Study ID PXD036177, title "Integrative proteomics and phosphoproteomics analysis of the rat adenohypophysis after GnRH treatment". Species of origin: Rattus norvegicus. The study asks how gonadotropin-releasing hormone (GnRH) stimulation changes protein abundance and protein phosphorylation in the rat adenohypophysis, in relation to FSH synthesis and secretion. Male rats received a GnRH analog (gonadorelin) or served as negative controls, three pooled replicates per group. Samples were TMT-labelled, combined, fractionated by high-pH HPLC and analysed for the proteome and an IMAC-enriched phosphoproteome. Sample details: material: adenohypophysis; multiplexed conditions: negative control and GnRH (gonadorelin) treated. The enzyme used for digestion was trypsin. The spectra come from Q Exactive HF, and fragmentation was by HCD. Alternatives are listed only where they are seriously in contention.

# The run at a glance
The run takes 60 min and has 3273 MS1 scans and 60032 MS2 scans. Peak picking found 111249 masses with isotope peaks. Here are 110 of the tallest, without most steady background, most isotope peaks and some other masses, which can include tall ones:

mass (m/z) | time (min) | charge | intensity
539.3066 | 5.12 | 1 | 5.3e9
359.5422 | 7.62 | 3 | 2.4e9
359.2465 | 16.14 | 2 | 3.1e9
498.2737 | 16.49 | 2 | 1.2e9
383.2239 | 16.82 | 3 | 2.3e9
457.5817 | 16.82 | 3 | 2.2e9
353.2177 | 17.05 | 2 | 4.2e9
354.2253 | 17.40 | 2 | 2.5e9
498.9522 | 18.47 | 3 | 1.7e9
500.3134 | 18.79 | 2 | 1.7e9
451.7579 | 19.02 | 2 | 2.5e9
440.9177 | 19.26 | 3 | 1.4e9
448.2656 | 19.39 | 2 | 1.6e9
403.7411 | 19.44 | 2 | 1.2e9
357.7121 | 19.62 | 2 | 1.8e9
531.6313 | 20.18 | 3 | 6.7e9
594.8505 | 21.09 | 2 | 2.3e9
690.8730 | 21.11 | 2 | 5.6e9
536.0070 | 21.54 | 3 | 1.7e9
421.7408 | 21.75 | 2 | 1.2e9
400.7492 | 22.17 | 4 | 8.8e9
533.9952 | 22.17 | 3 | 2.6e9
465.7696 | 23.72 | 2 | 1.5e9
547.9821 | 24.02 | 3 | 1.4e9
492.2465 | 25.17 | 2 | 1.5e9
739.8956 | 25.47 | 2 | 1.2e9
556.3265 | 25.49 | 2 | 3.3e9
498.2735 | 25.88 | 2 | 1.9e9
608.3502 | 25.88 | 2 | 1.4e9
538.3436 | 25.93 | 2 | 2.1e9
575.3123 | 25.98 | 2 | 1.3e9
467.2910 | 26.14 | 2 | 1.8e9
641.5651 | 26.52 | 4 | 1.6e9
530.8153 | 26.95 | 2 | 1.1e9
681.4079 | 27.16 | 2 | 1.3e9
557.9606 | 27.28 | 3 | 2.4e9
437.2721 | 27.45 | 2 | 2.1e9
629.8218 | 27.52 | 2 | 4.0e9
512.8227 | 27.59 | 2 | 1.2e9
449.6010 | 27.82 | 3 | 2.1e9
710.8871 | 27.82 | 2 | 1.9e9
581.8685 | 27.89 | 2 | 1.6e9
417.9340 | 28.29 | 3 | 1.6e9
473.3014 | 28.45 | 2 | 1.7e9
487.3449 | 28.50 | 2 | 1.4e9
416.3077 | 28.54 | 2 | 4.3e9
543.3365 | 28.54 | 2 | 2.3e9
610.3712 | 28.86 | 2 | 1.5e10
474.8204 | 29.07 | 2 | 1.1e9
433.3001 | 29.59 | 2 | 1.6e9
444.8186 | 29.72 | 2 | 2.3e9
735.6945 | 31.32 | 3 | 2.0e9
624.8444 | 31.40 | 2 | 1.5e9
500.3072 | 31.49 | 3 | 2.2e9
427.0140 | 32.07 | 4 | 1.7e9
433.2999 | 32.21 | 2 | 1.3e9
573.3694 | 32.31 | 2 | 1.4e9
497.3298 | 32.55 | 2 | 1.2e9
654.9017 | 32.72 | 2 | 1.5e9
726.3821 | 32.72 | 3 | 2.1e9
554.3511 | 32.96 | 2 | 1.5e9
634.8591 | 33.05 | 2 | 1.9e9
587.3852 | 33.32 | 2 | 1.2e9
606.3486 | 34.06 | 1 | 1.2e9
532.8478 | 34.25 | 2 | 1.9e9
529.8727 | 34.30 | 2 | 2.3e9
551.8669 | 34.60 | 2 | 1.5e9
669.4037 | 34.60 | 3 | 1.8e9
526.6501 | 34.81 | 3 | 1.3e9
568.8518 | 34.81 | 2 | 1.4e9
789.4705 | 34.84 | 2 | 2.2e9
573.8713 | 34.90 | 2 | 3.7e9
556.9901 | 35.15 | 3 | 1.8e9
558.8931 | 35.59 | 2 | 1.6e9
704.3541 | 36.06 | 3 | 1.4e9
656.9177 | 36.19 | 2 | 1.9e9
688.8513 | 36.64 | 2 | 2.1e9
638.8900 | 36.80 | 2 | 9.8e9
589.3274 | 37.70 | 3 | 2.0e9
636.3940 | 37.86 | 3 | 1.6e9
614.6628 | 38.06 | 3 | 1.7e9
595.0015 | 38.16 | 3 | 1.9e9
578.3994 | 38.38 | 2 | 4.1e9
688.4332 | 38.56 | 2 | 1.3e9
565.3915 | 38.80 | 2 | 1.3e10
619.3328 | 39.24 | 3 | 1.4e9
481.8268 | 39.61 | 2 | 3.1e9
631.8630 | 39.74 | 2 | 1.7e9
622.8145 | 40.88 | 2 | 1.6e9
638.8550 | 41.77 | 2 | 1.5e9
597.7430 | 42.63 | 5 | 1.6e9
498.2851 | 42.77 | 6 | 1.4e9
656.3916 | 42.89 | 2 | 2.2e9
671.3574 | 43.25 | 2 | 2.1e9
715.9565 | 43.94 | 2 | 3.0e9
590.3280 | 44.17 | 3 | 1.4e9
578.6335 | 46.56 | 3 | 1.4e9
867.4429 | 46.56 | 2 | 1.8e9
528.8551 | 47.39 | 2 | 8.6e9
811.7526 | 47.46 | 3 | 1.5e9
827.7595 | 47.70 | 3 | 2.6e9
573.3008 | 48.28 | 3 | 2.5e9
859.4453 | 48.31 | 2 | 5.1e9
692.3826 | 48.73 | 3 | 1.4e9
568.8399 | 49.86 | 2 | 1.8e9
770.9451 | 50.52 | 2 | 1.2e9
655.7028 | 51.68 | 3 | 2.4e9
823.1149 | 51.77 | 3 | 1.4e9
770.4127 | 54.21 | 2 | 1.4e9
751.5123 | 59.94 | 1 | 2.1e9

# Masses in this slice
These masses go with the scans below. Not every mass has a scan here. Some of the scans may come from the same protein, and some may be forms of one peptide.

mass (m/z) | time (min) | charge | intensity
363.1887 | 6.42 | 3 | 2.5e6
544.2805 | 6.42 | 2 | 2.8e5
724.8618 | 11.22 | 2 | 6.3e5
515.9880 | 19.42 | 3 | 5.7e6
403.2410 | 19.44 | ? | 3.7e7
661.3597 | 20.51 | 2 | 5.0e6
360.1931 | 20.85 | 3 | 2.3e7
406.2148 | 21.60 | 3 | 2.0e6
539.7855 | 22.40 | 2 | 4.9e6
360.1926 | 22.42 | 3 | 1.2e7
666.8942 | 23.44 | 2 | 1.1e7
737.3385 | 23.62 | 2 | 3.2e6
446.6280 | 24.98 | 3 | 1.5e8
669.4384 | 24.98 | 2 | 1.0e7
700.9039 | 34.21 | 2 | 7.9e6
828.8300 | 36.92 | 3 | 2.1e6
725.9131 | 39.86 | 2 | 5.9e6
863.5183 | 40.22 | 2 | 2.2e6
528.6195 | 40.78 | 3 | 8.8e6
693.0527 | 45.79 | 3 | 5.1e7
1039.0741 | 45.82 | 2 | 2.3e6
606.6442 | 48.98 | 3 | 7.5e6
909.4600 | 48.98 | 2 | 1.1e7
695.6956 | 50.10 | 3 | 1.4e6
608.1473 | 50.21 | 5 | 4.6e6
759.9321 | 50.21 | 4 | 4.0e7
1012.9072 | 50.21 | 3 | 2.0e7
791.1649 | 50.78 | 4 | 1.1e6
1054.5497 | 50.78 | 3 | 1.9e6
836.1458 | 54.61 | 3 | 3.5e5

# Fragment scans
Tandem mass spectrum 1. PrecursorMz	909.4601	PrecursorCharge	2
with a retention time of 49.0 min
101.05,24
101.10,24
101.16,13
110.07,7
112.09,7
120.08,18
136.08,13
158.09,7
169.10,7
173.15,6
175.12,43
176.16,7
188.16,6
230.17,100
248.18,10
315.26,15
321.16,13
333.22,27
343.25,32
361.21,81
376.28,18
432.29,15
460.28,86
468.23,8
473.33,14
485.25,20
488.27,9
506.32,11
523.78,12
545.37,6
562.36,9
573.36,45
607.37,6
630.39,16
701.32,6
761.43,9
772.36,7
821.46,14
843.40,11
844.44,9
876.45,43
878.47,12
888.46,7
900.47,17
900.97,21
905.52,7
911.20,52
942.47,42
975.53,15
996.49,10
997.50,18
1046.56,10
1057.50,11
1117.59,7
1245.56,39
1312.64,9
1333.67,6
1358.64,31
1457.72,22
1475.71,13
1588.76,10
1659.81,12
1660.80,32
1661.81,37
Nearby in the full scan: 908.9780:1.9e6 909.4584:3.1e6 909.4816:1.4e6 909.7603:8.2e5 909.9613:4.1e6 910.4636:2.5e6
Likeliest peptide: [+229.1629]-MVIGMDVAASEFYR - near certain, 99%
Protein: Gamma-enolase (Eno2, P07323)
Matched peaks: y1+ = 175.12 | y3+ = 485.25 | y5+ = 701.32 | y6+ = 772.36 | y7+ = 843.40 | y8+ = 942.47 | y9+ = 1057.50 | y11+ = 1245.56 | y12+ = 1358.64 | y13+ = 1457.72 | b1+ = 361.21 | b2+ = 460.28 | b3+ = 573.36 | b4+ = 630.39 | b5+ = 761.43 | b6+ = 876.45 | b7+ = 975.53 | b8+ = 1046.56 | b9+ = 1117.59 | b11+ = 1333.67 | y1-NH3+ = 158.09 | y2-NH3+ = 321.16 | y3-NH3+ = 468.23 | a1+ = 333.22 | a2+ = 432.29 | a3+ = 545.37 | Imm-R-NH3 = 112.09 | Imm-F = 120.08 | Imm-Y = 136.08 | whole tag = 230.17

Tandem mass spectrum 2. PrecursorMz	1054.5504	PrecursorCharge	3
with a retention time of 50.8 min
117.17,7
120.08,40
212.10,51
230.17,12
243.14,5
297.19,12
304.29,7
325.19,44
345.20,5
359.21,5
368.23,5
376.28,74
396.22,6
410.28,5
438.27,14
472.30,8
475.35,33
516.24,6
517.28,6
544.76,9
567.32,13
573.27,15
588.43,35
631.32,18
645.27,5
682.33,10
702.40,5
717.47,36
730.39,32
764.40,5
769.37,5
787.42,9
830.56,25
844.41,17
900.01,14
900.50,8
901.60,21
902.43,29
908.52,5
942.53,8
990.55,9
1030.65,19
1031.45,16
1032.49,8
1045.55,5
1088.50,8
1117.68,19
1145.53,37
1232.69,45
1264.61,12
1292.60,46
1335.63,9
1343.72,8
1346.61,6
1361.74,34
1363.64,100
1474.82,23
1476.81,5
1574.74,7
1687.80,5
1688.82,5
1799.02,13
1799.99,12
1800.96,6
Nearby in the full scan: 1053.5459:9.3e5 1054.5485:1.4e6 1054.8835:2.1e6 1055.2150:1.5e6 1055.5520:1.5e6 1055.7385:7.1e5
Likeliest peptide: [+229.1629]-DATNVGDEGGFAPNILEN[+0.9840]SEALELVK[+229.1629] - near certain, 99%
Protein: Gamma-enolase (Eno2, P07323)
Matched peaks: y1+ = 376.28 | y2+ = 475.35 | y3+ = 588.43 | y4+ = 717.47 | y5+ = 830.56 | y6+ = 901.60 | y7+ = 1030.65 | y8+ = 1117.68 | y9+ = 1232.69 | y10+ = 1361.74 | y11+ = 1474.82 | y14+ = 1799.02 | y14++ = 900.01 | b1+ = 345.20 | b3+ = 517.28 | b4+ = 631.32 | b5+ = 730.39 | b6+ = 787.42 | b7+ = 902.43 | b9+ = 1088.50 | b10+ = 1145.53 | b11+ = 1292.60 | b12+ = 1363.64 | b14+ = 1574.74 | b15+ = 1687.80 | y10-H2O+ = 1343.72 | b12-NH3+ = 1346.61 | a5+ = 702.40 | a11+ = 1264.61 | internal-PN = 212.10 | internal-LE = 243.14 | internal-PNI = 325.19 | internal-APNI = 396.22 | internal-PNIL = 438.27 | internal-PNILE = 567.32 | Imm-F = 120.08 | whole tag = 230.17

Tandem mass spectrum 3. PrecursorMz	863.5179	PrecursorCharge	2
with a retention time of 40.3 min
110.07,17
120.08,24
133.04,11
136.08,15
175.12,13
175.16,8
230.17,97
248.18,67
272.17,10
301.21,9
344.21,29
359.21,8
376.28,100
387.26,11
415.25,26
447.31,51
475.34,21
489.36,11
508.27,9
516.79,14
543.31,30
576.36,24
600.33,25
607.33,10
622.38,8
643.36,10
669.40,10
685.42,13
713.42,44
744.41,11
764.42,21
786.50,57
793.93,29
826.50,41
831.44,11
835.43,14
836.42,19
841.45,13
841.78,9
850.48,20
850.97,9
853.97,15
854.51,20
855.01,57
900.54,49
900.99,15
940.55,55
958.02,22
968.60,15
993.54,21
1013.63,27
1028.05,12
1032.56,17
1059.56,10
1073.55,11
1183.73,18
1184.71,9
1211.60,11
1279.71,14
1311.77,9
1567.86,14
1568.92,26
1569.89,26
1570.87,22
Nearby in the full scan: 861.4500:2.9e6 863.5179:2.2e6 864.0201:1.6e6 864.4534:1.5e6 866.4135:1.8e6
Likeliest peptide: [+229.1629]-NAQGIINPIEAK[+229.1629] - near certain, 99%
Protein: Tuftelin-interacting protein 11 (Tfip11, Q5U2Y6)
Matched peaks: y1+ = 376.28 | y2+ = 447.31 | y3+ = 576.36 | y5+ = 786.50 | y6+ = 900.54 | y7+ = 1013.63 | y9+ = 1183.73 | y10+ = 1311.77 | b1+ = 344.21 | b2+ = 415.25 | b3+ = 543.31 | b4+ = 600.33 | b5+ = 713.42 | b6+ = 826.50 | b7+ = 940.55 | b10+ = 1279.71 | a2+ = 387.26 | prec-H2O++ = 854.51 | prec-NH3++ = 855.01 | whole tag = 230.17

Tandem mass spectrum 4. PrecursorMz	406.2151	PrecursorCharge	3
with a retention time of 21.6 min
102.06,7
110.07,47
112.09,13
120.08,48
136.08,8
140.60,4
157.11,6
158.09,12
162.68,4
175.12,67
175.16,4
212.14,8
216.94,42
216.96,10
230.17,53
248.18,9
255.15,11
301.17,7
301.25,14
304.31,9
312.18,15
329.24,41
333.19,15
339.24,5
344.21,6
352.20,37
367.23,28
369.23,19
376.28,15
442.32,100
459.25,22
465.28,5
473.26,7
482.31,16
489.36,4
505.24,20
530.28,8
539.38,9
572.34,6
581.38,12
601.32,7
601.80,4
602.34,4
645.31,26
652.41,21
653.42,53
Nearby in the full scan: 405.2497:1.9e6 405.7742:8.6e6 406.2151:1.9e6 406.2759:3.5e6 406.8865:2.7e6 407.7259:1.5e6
Likeliest peptide: [+229.1629]-NEGDLFHR - near certain, 99%
Protein: Dedicator of cytokinesis protein 4 (Dock4, A0A8I5ZNR8)
Matched peaks: y1+ = 175.12 | y2+ = 312.18 | y3+ = 459.25 | b1+ = 344.21 | b2+ = 473.26 | b3+ = 530.28 | b4+ = 645.31 | y1-H2O+ = 157.11 | y1-NH3+ = 158.09 | Imm-E = 102.06 | Imm-H = 110.07 | Imm-R-NH3 = 112.09 | Imm-F = 120.08 | whole tag = 230.17

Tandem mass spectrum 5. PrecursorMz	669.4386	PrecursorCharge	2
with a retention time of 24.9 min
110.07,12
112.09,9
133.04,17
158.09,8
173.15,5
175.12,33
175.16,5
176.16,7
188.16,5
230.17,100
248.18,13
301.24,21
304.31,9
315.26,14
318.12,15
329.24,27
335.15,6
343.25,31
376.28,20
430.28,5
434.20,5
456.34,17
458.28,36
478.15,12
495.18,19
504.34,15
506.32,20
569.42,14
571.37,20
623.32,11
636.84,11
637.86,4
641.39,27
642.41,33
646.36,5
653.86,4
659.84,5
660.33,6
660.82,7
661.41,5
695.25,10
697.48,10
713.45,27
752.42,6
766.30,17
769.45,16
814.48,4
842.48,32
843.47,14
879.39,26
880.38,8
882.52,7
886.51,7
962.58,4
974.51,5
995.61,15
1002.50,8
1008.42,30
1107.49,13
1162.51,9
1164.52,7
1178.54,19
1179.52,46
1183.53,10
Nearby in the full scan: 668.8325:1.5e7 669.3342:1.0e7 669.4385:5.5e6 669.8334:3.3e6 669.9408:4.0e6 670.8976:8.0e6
Likeliest peptide: [+229.1629]-ILIQHQK[+229.1629] - near certain, 99%
Protein: RCG33491, isoform CRA_a (Zfp207, A6HHB3)
Matched peaks: y1+ = 376.28 | y2+ = 504.34 | y3+ = 641.39 | y4+ = 769.45 | y5+ = 882.52 | y6+ = 995.61 | b1+ = 343.25 | b2+ = 456.34 | b3+ = 569.42 | b4+ = 697.48 | b6+ = 962.58 | y4-NH3+ = 752.42 | a1+ = 315.26 | Imm-H = 110.07 | whole tag = 230.17

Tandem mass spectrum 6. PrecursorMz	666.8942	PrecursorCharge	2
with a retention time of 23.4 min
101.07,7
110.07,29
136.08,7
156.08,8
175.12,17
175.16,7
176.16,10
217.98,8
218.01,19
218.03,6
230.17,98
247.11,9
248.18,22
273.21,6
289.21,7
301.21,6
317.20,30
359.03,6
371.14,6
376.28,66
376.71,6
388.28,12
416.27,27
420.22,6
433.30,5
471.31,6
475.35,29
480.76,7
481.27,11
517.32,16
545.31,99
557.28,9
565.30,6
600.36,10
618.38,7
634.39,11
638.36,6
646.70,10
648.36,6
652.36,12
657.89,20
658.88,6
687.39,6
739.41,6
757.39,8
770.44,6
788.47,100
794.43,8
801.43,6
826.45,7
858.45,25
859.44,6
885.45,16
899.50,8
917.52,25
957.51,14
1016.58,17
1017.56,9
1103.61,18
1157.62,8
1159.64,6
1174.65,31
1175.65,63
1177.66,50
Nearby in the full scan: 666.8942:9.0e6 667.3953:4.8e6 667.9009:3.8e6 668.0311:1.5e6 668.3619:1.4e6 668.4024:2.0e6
Likeliest peptide: [+229.1629]-SVEPSEVK[+229.1629] - near certain, 99%
Protein: Serine/Arginine-related protein 53 (Rsrc1, Q5PPJ2)
Matched peaks: y1+ = 376.28 | y2+ = 475.35 | y5+ = 788.47 | y6+ = 917.52 | y7+ = 1016.58 | b1+ = 317.20 | b2+ = 416.27 | b3+ = 545.31 | b6+ = 858.45 | b7+ = 957.51 | y6-H2O+ = 899.50 | a1+ = 289.21 | a2+ = 388.28 | a3+ = 517.32 | prec-H2O++ = 657.89 | whole tag = 230.17
Another precursor seems to contribute: [+229.1629]-LQESTQTVQSLHGSTR (3+), giving y1+ = 175.12 | y4+ = 420.22 | b2+ = 471.31 | y5+ = 557.28 | b3+ = 600.36 | b4+ = 687.39 | y7+ = 757.39 | y8+ = 885.45

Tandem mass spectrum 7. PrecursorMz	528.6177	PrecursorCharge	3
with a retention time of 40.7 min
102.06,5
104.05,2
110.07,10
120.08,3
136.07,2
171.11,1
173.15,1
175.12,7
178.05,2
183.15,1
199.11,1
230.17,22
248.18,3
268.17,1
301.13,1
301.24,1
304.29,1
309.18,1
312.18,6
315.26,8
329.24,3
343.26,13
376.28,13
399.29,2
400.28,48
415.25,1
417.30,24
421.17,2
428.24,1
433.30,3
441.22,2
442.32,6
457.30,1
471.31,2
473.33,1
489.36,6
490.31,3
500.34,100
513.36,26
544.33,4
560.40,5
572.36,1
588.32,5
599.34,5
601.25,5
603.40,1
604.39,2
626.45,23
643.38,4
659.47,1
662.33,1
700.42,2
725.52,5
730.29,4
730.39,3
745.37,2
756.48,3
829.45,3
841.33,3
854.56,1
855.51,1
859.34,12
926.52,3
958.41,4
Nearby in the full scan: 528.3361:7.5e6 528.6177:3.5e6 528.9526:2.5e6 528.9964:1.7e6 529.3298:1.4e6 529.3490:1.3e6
Likeliest peptide: [+229.1629]-VLALVEEC[+57.0215]EHR - near certain, 99%
Protein: Tuftelin-interacting protein 11 (Tfip11, Q5U2Y6)
Matched peaks: y1+ = 175.12 | y2+ = 312.18 | y3+ = 441.22 | y4+ = 601.25 | y4++ = 301.13 | y5+ = 730.29 | y6+ = 859.34 | y7+ = 958.41 | b1+ = 329.24 | b2+ = 442.32 | b3+ = 513.36 | b4+ = 626.45 | b5+ = 725.52 | b6+ = 854.56 | y6-H2O+ = 841.33 | y6-H2O++ = 421.17 | a1+ = 301.24 | Imm-E = 102.06 | Imm-H = 110.07 | whole tag = 230.17

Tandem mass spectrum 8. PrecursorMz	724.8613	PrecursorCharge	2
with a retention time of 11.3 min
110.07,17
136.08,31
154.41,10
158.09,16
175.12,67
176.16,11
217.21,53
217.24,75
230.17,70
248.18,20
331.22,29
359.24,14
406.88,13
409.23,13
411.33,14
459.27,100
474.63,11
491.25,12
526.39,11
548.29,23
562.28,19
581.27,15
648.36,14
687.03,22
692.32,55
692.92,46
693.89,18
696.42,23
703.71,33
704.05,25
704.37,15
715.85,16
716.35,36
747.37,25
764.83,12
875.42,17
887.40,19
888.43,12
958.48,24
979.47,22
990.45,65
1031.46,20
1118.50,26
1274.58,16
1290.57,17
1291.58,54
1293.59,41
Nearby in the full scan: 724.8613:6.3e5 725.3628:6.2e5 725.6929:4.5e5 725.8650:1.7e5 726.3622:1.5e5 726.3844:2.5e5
Likeliest peptide: [+229.1629]-TC[+57.0215]AGQQDNGIR - near certain, 99%
Protein: Cartilage intermediate layer protein (Cilp, A0ABK0LIQ2)
Matched peaks: y1+ = 175.12 | y4+ = 459.27 | y9+ = 958.48 | y10+ = 1118.50 | b1+ = 331.22 | b2+ = 491.25 | b3+ = 562.28 | b5+ = 747.37 | b7+ = 990.45 | y1-NH3+ = 158.09 | prec-H2O++ = 715.85 | prec-NH3++ = 716.35 | whole tag = 230.17

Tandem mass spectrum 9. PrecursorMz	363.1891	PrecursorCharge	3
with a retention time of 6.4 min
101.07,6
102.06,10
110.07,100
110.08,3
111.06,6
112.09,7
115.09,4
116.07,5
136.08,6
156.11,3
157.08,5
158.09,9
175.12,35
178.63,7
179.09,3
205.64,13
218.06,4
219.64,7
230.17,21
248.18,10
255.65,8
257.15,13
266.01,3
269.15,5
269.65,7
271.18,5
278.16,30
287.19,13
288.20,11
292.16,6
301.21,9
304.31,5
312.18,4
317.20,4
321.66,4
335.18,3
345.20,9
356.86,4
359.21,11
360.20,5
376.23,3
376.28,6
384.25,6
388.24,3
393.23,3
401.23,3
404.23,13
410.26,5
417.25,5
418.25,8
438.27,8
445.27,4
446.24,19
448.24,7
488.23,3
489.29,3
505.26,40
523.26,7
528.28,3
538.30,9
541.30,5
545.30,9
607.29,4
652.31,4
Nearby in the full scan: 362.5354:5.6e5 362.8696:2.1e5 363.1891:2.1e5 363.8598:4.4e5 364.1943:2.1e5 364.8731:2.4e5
Likeliest peptide: [+229.1629]-ESHGC[+57.0215]IR - near certain, 99%
Protein: A-kinase anchor protein 11 (Akap11, Q62924)
Matched peaks: y1+ = 175.12 | y2+ = 288.20 | y3+ = 448.24 | y4+ = 505.26 | y5++ = 321.66 | b1+ = 359.21 | b2+ = 446.24 | b3++ = 292.16 | y1-NH3+ = 158.09 | y2-NH3+ = 271.18 | y4-NH3+ = 488.23 | a2+ = 418.25 | internal-GC[+57.0215] = 218.06 | Imm-E = 102.06 | Imm-H = 110.07 | Imm-R-NH3 = 112.09 | whole tag = 230.17

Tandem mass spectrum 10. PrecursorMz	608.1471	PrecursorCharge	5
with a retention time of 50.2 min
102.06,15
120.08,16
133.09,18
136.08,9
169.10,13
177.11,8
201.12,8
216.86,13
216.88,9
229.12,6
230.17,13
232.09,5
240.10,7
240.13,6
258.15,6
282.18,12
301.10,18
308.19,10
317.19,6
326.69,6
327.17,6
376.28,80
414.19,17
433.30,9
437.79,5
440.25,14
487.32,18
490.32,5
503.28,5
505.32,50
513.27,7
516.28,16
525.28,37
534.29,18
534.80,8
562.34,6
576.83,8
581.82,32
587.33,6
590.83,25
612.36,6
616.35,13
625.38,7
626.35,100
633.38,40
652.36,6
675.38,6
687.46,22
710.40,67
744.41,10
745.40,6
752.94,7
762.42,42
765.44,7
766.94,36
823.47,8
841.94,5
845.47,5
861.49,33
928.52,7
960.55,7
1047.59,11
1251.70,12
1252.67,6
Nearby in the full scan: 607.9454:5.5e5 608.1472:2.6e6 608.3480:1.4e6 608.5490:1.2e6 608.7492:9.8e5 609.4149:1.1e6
Likeliest peptide: [+229.1629]-AVDHINSTIAPALISSGLSVVEQEK[+229.1629] - near certain, 99%
Protein: Gamma-enolase (Eno2, P07323)
Matched peaks: y1+ = 376.28 | y2+ = 505.32 | y3+ = 633.38 | y4+ = 762.42 | y5+ = 861.49 | y6+ = 960.55 | y7+ = 1047.59 | b4+ = 652.36 | b4++ = 326.69 | b5+ = 765.44 | b6++ = 440.25 | b8++ = 534.29 | b9++ = 590.83 | b10+ = 1251.70 | b10++ = 626.35 | b12++ = 710.40 | b13++ = 766.94 | b14++ = 823.47 | y3-NH3+ = 616.35 | y3-H2O++ = 308.19 | y4-H2O+ = 744.41 | b8-H2O++ = 525.28 | b9-H2O++ = 581.82 | internal-AP = 169.10 | internal-IS = 201.12 | internal-VE = 229.12 | internal-SSG = 232.09 | internal-APA = 240.13 | internal-SGL = 258.15 | internal-IAP = 282.18 | Imm-E = 102.06 | whole tag = 230.17

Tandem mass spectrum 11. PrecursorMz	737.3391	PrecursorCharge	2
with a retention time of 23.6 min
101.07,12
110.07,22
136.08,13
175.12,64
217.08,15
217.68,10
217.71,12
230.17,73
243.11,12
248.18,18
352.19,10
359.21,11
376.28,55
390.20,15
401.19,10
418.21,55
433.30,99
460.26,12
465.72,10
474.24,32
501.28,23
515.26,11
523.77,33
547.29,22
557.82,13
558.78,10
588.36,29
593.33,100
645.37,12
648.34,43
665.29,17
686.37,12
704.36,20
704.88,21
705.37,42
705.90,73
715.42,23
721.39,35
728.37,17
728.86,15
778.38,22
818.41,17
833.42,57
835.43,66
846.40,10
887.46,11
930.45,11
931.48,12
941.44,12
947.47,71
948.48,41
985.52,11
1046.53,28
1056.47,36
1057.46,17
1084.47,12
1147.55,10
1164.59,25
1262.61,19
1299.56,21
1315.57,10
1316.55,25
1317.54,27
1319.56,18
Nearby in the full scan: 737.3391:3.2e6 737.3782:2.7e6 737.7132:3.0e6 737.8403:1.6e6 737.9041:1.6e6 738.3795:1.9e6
Likeliest peptide: [+229.1629]-C[+57.0215]SGMLYDQDR - near certain, 98%
Protein: Cartilage intermediate layer protein (Cilp, A0ABK0LIQ2)
Matched peaks: y1+ = 175.12 | y3+ = 418.21 | y9+ = 1084.47 | b1+ = 390.20 | b4+ = 665.29 | b5+ = 778.38 | b6+ = 941.44 | b7+ = 1056.47 | b9+ = 1299.56 | Imm-Q = 101.07 | Imm-Y = 136.08 | whole tag = 230.17
Another precursor seems to contribute: [+229.1629]-ETSTGQNVSELNQC[+57.0215]GK[+229.1629] (3+), giving y1+ = 376.28 | y2+ = 433.30 | b2+ = 460.26 | b3+ = 547.29 | y3+ = 593.33 | b4+ = 648.34 | y4+ = 721.39 | b6+ = 833.42 | y5+ = 835.43 | b7+ = 947.47 | b8+ = 1046.53 | y8+ = 1164.59 | b10+ = 1262.61

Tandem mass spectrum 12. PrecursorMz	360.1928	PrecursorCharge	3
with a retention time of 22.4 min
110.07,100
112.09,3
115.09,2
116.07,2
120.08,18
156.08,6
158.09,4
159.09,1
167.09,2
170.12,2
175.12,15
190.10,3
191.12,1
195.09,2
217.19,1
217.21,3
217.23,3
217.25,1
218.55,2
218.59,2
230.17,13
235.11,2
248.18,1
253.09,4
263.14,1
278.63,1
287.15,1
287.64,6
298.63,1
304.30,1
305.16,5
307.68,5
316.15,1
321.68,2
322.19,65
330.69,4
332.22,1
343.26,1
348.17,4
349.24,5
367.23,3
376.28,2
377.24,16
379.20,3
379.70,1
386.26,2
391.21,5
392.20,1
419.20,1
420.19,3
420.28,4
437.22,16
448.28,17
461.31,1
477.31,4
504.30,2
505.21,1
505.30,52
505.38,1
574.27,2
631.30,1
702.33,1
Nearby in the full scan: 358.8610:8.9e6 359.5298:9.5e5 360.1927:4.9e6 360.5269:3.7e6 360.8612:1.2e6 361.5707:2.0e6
Likeliest peptide: [+229.1629]-FAGHN[+0.9840]FR - near certain, 99%
Protein: Gamma-enolase (Eno2, P07323)
Matched peaks: y1+ = 175.12 | y2+ = 322.19 | y3+ = 437.22 | y4+ = 574.27 | y4++ = 287.64 | y5++ = 316.15 | y6+ = 702.33 | b1+ = 377.24 | b2+ = 448.28 | b3+ = 505.30 | b4++ = 321.68 | b5++ = 379.20 | y1-NH3+ = 158.09 | y2-NH3+ = 305.16 | y3-H2O+ = 419.20 | y3-NH3+ = 420.19 | a1+ = 349.24 | a2+ = 420.28 | a3+ = 477.31 | internal-GH-CO = 167.09 | internal-GH = 195.09 | internal-HN[+0.9840] = 253.09 | Imm-H = 110.07 | Imm-R-NH3 = 112.09 | Imm-F = 120.08 | whole tag = 230.17 | y1-NH3+ iso1 = 159.09

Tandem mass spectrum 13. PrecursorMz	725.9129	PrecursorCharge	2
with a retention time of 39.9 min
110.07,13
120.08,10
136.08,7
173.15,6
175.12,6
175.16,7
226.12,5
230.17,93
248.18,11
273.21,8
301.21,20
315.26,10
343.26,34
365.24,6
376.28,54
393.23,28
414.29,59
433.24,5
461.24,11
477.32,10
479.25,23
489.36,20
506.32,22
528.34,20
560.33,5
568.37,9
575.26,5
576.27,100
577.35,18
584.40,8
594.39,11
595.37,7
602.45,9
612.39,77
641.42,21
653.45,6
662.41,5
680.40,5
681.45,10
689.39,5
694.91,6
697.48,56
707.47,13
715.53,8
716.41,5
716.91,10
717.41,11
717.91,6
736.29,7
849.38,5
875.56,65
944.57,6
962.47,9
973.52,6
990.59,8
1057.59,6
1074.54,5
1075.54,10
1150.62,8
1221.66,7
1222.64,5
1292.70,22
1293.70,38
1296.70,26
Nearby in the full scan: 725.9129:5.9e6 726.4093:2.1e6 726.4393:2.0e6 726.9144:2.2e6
Likeliest peptide: [+229.1629]-AC[+57.0215]N[+0.9840]C[+57.0215]LLLK[+229.1629] - near certain, 99%
Protein: Gamma-enolase (Eno2, P07323) (or a close relative)
Matched peaks: y1+ = 376.28 | y2+ = 489.36 | y3+ = 602.45 | y4+ = 715.53 | y5+ = 875.56 | y6+ = 990.59 | y7+ = 1150.62 | b1+ = 301.21 | b2+ = 461.24 | b3+ = 576.27 | b4+ = 736.29 | b5+ = 849.38 | b6+ = 962.47 | b7+ = 1075.54 | a1+ = 273.21 | a2+ = 433.24 | prec-H2O++ = 716.91 | whole tag = 230.17 | prec-H2O++ iso1 = 717.41

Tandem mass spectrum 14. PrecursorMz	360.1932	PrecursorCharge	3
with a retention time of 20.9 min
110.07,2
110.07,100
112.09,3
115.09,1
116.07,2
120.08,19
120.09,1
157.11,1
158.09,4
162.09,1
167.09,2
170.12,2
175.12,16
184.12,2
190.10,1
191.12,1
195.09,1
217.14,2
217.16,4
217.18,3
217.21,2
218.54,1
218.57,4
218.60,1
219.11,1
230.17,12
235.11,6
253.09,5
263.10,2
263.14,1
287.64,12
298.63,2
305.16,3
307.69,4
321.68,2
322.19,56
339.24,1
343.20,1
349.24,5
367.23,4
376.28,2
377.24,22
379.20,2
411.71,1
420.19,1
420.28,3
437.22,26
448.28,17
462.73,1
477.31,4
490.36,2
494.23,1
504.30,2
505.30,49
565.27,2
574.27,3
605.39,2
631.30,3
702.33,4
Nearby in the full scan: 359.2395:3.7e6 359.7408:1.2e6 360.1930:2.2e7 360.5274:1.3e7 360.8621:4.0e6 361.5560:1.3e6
The same precursor as scan 12. Shared peaks include scan 12's b4++, b5++, y1+, y2+, y3+, y4+, y4++ and y6+.
Likeliest peptide: [+229.1629]-FAGHN[+0.9840]FR - near certain, 99%
Protein: Gamma-enolase (Eno2, P07323)
Matched peaks: y1+ = 175.12 | y2+ = 322.19 | y3+ = 437.22 | y3++ = 219.11 | y4+ = 574.27 | y4++ = 287.64 | y5+ = 631.30 | y6+ = 702.33 | b1+ = 377.24 | b2+ = 448.28 | b3+ = 505.30 | b4++ = 321.68 | b5++ = 379.20 | y1-H2O+ = 157.11 | y1-NH3+ = 158.09 | y2-NH3+ = 305.16 | y3-NH3+ = 420.19 | a1+ = 349.24 | a2+ = 420.28 | a3+ = 477.31 | internal-GH-CO = 167.09 | internal-GH = 195.09 | internal-N[+0.9840]F-CO = 235.11 | internal-HN[+0.9840] = 253.09 | internal-N[+0.9840]F = 263.10 | Imm-H = 110.07 | Imm-R-NH3 = 112.09 | Imm-F = 120.08 | whole tag = 230.17

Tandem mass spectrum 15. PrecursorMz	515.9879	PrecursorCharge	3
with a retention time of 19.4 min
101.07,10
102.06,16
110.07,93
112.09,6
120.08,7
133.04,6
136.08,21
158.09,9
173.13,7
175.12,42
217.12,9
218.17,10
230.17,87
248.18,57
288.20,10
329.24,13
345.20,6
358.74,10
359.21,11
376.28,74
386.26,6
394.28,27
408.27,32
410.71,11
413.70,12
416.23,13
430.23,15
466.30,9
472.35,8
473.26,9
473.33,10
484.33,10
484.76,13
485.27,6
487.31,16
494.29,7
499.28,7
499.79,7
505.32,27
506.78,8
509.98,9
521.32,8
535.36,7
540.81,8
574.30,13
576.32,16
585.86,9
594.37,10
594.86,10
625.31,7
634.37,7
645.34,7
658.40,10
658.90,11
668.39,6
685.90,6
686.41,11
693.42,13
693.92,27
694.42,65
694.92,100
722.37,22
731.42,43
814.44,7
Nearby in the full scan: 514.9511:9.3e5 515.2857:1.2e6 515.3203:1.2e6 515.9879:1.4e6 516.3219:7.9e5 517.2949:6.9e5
Likeliest peptide: [+229.1629]-EK[+229.1629]VPEEK[+229.1629] - near certain, 99%
Protein: Protein cordon-bleu (Cobl, D3ZUI5)
Matched peaks: y1+ = 376.28 | y2+ = 505.32 | y3+ = 634.37 | y4+ = 731.42 | y6++ = 594.37 | b2++ = 358.74 | b3++ = 408.27 | b5++ = 521.32 | y2-H2O+ = 487.31 | y6-NH3++ = 585.86 | prec-H2O+++ = 509.98 | Imm-E = 102.06 | whole tag = 230.17

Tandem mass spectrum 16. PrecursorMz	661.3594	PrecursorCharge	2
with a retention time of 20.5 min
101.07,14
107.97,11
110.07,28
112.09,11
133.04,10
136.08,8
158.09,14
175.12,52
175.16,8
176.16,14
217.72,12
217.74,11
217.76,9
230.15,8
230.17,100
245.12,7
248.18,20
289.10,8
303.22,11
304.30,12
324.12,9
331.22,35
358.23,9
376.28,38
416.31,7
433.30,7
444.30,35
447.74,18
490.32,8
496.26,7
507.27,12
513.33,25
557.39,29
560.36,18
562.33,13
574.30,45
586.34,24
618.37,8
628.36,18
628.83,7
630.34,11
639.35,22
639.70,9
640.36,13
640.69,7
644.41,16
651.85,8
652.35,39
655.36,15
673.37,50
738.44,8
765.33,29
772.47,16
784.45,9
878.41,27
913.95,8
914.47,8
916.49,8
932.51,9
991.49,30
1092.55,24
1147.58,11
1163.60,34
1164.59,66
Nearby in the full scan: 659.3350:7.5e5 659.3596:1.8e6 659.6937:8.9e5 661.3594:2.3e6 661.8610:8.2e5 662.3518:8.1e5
Likeliest peptide: [+229.1629]-TLISQC[+57.0215]QSR - near certain, 99%
Protein: Dedicator of cytokinesis protein 4 (Dock4, A0A8I5ZNR8)
Matched peaks: y1+ = 175.12 | y6+ = 765.33 | y7+ = 878.41 | y8+ = 991.49 | y8++ = 496.26 | b1+ = 331.22 | b2+ = 444.30 | b3+ = 557.39 | b4+ = 644.41 | b5+ = 772.47 | b6+ = 932.51 | b8+ = 1147.58 | y1-NH3+ = 158.09 | y2-NH3+ = 245.12 | a1+ = 303.22 | a2+ = 416.31 | prec-H2O++ = 652.35 | Imm-Q = 101.07 | Imm-R-NH3 = 112.09 | Imm-C(cam) = 133.04 | whole tag = 230.17

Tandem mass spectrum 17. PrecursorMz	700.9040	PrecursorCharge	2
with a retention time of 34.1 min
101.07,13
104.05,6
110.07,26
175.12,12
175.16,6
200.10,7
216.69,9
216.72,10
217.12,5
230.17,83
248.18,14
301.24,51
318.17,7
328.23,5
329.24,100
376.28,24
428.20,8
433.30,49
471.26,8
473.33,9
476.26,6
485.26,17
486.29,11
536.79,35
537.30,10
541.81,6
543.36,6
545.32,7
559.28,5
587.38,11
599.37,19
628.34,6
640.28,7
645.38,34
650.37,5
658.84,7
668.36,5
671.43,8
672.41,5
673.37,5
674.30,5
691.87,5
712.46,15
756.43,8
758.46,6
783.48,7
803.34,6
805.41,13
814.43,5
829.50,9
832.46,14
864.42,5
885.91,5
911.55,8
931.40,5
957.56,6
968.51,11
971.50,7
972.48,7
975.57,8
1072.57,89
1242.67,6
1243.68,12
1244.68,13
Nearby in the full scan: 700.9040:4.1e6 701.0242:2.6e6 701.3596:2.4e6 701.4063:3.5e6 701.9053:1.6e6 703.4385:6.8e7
Likeliest peptide: [+229.1629]-VPGLC[+57.0215]PDGK[+229.1629] - very likely, 95%
Protein: Cartilage intermediate layer protein (Cilp, A0ABK0LIQ2)
Matched peaks: y1+ = 376.28 | y2+ = 433.30 | y4+ = 645.38 | y5+ = 805.41 | y8+ = 1072.57 | y8++ = 536.79 | b1+ = 329.24 | b5+ = 756.43 | b7+ = 968.51 | a1+ = 301.24 | internal-PGLC[+57.0215] = 428.20 | internal-PGLC[+57.0215]PD = 640.28 | whole tag = 230.17

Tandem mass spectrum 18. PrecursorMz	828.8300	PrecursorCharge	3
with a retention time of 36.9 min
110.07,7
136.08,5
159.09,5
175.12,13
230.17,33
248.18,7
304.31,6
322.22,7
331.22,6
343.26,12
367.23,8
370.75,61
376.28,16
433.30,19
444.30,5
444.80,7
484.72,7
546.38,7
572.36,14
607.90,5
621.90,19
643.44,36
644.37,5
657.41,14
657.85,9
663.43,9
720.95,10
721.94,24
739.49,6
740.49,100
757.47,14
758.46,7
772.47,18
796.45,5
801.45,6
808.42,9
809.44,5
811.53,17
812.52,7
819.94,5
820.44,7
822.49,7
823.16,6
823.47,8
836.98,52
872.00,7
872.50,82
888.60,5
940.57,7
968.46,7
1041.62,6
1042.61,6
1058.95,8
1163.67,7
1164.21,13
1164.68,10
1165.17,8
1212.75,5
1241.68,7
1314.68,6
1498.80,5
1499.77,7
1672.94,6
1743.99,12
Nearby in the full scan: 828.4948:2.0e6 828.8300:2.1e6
Likeliest peptide: [+229.1629]-TISK[+229.1629]PSAVAETEAPPIGK[+229.1629] via the M+1 peak - near certain, 99%
Protein: Protein cordon-bleu (Cobl, D3ZUI5)
Matched peaks: y1+ = 376.28 | y2+ = 433.30 | y3+ = 546.38 | y4+ = 643.44 | y4++ = 322.22 | y5+ = 740.49 | y5++ = 370.75 | y6+ = 811.53 | y7+ = 940.57 | y8+ = 1041.62 | y10+ = 1241.68 | b1+ = 331.22 | b2+ = 444.30 | b4+ = 888.60 | b4++ = 444.80 | b7++ = 572.36 | b8++ = 621.90 | b9++ = 657.41 | b10++ = 721.94 | b11++ = 772.47 | b12++ = 836.98 | b13+ = 1743.99 | b13++ = 872.50 | prec-H2O+++ = 822.49 | whole tag = 230.17

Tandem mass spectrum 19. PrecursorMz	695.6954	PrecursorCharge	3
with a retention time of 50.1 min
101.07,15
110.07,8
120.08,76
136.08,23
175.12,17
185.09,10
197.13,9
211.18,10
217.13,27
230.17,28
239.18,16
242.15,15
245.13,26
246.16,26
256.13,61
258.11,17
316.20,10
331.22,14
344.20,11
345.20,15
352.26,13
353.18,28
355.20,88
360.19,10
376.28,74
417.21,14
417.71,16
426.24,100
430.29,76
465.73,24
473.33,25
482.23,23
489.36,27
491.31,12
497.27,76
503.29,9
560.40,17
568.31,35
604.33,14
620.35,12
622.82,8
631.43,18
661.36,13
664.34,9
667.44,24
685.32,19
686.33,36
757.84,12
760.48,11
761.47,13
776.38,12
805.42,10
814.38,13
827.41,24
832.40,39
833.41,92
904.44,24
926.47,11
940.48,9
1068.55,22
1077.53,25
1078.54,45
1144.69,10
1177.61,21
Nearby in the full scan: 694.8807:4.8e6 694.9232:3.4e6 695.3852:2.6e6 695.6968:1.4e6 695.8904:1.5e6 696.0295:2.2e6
Likeliest peptide: [+229.1629]-C[+57.0215]ITGDQLGALYQDFVR - near certain, 99%
Protein: Gamma-enolase (Eno2, P07323)
Matched peaks: y1+ = 175.12 | y5+ = 664.34 | y6+ = 827.41 | y7+ = 940.48 | y9+ = 1068.55 | b2+ = 503.29 | b3+ = 604.33 | b4+ = 661.36 | b5+ = 776.38 | b6+ = 904.44 | Imm-Q = 101.07 | Imm-F = 120.08 | Imm-Y = 136.08 | whole tag = 230.17

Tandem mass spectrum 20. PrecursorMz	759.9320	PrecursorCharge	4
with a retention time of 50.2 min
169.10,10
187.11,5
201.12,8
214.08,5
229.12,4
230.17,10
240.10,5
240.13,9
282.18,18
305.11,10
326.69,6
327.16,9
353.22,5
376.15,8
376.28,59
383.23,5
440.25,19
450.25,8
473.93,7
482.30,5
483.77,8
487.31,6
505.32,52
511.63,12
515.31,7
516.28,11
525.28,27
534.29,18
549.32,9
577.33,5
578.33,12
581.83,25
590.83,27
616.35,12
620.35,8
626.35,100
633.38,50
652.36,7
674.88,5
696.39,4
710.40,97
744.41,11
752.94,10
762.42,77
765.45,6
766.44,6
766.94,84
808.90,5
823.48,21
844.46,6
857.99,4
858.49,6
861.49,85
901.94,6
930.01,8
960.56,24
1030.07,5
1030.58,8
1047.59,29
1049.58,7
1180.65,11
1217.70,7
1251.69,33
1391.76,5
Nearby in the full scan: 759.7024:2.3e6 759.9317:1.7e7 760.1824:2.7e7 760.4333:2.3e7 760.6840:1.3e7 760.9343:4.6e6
Same neutral mass as scan 10, in a different charge state and at about the same time. Shared peaks include that scan's b14++, y1+, y2+, y3+, y4+, y5+, y6+ and y7+.
Likeliest peptide: [+229.1629]-AVDHINSTIAPALISSGLSVVEQEK[+229.1629] - near certain, 99%
Protein: Gamma-enolase (Eno2, P07323)
Matched peaks: y1+ = 376.28 | y2+ = 505.32 | y3+ = 633.38 | y4+ = 762.42 | y5+ = 861.49 | y6+ = 960.56 | y7+ = 1047.59 | y9+ = 1217.70 | y11+ = 1391.76 | b3+ = 515.31 | b4+ = 652.36 | b4++ = 326.69 | b5+ = 765.45 | b5++ = 383.23 | b6++ = 440.25 | b7++ = 483.77 | b8++ = 534.29 | b9+ = 1180.65 | b9++ = 590.83 | b10+ = 1251.69 | b10++ = 626.35 | b11++ = 674.88 | b12++ = 710.40 | b13++ = 766.94 | b14++ = 823.48 | y3-NH3+ = 616.35 | y4-H2O+ = 744.41 | y5-NH3+ = 844.46 | b8-H2O++ = 525.28 | b9-H2O++ = 581.83 | b15-H2O++ = 857.99 | b17-H2O++ = 930.01 | b19-H2O++ = 1030.07 | a3+ = 487.31 | internal-AP = 169.10 | internal-SV = 187.11 | internal-IS = 201.12 | internal-VE = 229.12 | internal-APA = 240.13 | internal-IAP = 282.18 | internal-IAPA = 353.22 | internal-PALIS = 482.30 | whole tag = 230.17 | b15-H2O++ iso1 = 858.49 | b19-H2O++ iso1 = 1030.58

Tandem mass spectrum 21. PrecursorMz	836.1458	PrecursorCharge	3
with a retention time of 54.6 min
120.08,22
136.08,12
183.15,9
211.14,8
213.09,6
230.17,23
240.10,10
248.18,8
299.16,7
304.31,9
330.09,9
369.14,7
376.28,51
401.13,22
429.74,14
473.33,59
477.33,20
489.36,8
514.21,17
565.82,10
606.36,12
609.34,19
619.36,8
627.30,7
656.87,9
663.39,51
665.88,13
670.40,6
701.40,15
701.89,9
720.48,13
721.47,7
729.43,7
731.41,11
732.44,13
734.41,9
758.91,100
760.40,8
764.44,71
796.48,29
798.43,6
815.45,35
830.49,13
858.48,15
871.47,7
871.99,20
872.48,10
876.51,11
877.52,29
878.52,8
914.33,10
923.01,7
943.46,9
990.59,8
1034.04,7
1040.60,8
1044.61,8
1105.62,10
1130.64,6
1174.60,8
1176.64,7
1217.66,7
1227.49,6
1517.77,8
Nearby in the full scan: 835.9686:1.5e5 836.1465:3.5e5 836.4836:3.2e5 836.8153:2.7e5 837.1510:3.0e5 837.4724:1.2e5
Likeliest peptide: [+229.1629]-RPFGC[+57.0215]AVLSIADLLTGETK[+229.1629] - near certain, 99%
Protein: Dedicator of cytokinesis protein 4 (Dock4, A0A8I5ZNR8)
Matched peaks: y1+ = 376.28 | y2+ = 477.33 | y3+ = 606.36 | y4+ = 663.39 | y5+ = 764.44 | y6+ = 877.52 | y7+ = 990.59 | y8+ = 1105.62 | y14++ = 830.49 | b8+ = 1130.64 | b8++ = 565.82 | b9+ = 1217.66 | b9++ = 609.34 | b10++ = 665.88 | b11++ = 701.40 | b12++ = 758.91 | b13++ = 815.45 | b14++ = 871.99 | b10-H2O++ = 656.87 | Imm-F = 120.08 | whole tag = 230.17

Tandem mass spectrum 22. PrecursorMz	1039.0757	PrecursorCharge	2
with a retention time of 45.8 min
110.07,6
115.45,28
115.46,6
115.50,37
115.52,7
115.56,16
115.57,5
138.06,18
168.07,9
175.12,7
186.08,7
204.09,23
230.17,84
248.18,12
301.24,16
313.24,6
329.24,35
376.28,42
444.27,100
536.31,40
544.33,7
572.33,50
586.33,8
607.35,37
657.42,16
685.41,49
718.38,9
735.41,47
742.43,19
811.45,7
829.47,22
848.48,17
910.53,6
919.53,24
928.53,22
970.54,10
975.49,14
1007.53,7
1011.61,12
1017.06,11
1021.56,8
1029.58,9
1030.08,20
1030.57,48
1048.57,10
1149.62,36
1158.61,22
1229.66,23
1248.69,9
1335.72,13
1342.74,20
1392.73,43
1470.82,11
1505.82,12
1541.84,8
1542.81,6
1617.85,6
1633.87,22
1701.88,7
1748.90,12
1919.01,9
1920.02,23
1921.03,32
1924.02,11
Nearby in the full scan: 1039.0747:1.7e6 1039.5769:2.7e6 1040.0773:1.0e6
Likeliest peptide: [+229.1629]-VN[+0.9840]QIGSVTEAIQAC[+57.0215]K[+229.1629] - near certain, 99%
Protein: Gamma-enolase (Eno2, P07323)
Matched peaks: y1+ = 376.28 | y2+ = 536.31 | y3+ = 607.35 | y4+ = 735.41 | y5+ = 848.48 | y6+ = 919.53 | y7+ = 1048.57 | y8+ = 1149.62 | y9+ = 1248.69 | y10+ = 1335.72 | y11+ = 1392.73 | y12+ = 1505.82 | y13+ = 1633.87 | y14+ = 1748.90 | b1+ = 329.24 | b2+ = 444.27 | b3+ = 572.33 | b4+ = 685.41 | b5+ = 742.43 | b6+ = 829.47 | b7+ = 928.53 | b8+ = 1029.58 | b9+ = 1158.61 | b10+ = 1229.66 | b11+ = 1342.74 | b12+ = 1470.82 | b13+ = 1541.84 | b14+ = 1701.88 | y4-NH3+ = 718.38 | b6-H2O+ = 811.45 | b7-H2O+ = 910.53 | a1+ = 301.24 | a3+ = 544.33 | a4+ = 657.42 | prec-H2O++ = 1030.08 | prec-NH3++ = 1030.57 | whole tag = 230.17

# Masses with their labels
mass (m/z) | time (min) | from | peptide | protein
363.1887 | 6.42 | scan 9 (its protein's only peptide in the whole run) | [+229.1629]-ESHGC[+57.0215]IR | Akap11 (rests on one peptide)
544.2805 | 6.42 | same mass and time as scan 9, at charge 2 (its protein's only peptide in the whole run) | [+229.1629]-ESHGC[+57.0215]IR | Akap11 (rests on one peptide)
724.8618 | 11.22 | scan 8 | [+229.1629]-TC[+57.0215]AGQQDNGIR | Cilp
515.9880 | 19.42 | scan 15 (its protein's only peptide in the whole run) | [+229.1629]-EK[+229.1629]VPEEK[+229.1629] | Cobl (rests on one peptide)
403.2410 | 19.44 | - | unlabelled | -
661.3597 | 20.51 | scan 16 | [+229.1629]-TLISQC[+57.0215]QSR | Dock4
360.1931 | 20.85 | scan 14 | [+229.1629]-FAGHN[+0.9840]FR | Eno2
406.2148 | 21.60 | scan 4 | [+229.1629]-NEGDLFHR | Dock4
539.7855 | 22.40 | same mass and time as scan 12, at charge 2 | [+229.1629]-FAGHN[+0.9840]FR | Eno2
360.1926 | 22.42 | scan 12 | [+229.1629]-FAGHN[+0.9840]FR | Eno2
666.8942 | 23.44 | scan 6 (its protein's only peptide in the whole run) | [+229.1629]-SVEPSEVK[+229.1629] | Rsrc1 (rests on one peptide)
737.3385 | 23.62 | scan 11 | [+229.1629]-C[+57.0215]SGMLYDQDR | Cilp
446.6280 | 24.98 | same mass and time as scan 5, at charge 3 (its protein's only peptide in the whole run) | [+229.1629]-ILIQHQK[+229.1629] | Zfp207 (rests on one peptide)
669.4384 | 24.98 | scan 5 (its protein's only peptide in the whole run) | [+229.1629]-ILIQHQK[+229.1629] | Zfp207 (rests on one peptide)
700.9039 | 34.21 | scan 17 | [+229.1629]-VPGLC[+57.0215]PDGK[+229.1629] | Cilp
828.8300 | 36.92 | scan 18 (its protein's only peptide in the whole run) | [+229.1629]-TISK[+229.1629]PSAVAETEAPPIGK[+229.1629] via the M+1 peak | Cobl (rests on one peptide)
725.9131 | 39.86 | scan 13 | [+229.1629]-AC[+57.0215]N[+0.9840]C[+57.0215]LLLK[+229.1629] | Eno2 (or a close relative)
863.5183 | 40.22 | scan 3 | [+229.1629]-NAQGIINPIEAK[+229.1629] | Tfip11
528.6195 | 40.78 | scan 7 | [+229.1629]-VLALVEEC[+57.0215]EHR | Tfip11
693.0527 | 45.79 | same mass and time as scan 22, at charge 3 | [+229.1629]-VN[+0.9840]QIGSVTEAIQAC[+57.0215]K[+229.1629] | Eno2
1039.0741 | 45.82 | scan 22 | [+229.1629]-VN[+0.9840]QIGSVTEAIQAC[+57.0215]K[+229.1629] | Eno2
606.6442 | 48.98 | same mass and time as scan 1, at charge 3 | [+229.1629]-MVIGMDVAASEFYR | Eno2
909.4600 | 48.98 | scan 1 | [+229.1629]-MVIGMDVAASEFYR | Eno2
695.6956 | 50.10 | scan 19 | [+229.1629]-C[+57.0215]ITGDQLGALYQDFVR | Eno2
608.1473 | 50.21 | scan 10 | [+229.1629]-AVDHINSTIAPALISSGLSVVEQEK[+229.1629] | Eno2
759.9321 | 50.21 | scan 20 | [+229.1629]-AVDHINSTIAPALISSGLSVVEQEK[+229.1629] | Eno2
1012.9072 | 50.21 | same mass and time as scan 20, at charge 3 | [+229.1629]-AVDHINSTIAPALISSGLSVVEQEK[+229.1629] | Eno2
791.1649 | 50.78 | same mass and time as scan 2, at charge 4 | [+229.1629]-DATNVGDEGGFAPNILEN[+0.9840]SEALELVK[+229.1629] | Eno2
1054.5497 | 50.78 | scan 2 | [+229.1629]-DATNVGDEGGFAPNILEN[+0.9840]SEALELVK[+229.1629] | Eno2
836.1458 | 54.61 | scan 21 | [+229.1629]-RPFGC[+57.0215]AVLSIADLLTGETK[+229.1629] | Dock4

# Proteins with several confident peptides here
- Scans 1, 2, 10, 12, 13, 14, 19, 20 and 22: 7 peptides of Gamma-enolase (Eno2, P07323). These scans cover residues 65-89, 203-228, 240-253, 270-285, 336-358 and 423-429 of its 434 residues. 1 of the peptides could also come from a close relative.
- Scans 3 and 7: 2 peptides of Tuftelin-interacting protein 11 (Tfip11, Q5U2Y6). These scans cover residues 171-182 and 376-386 of its 837 residues.
- Scans 4, 16 and 21: 3 peptides of Dedicator of cytokinesis protein 4 (Dock4, A0A8I5ZNR8). These scans cover residues 107-114, 299-317 and 1494-1502 of its 1978 residues.
- Scans 8, 11 and 17: 3 peptides of Cartilage intermediate layer protein (Cilp, A0ABK0LIQ2). These scans cover residues 264-272, 436-446 and 1010-1019 of its 1184 residues.
- Scans 15 and 18: 2 peptides of Protein cordon-bleu (Cobl, D3ZUI5). These scans cover residues 120-126 and 622-639 of its 1133 residues.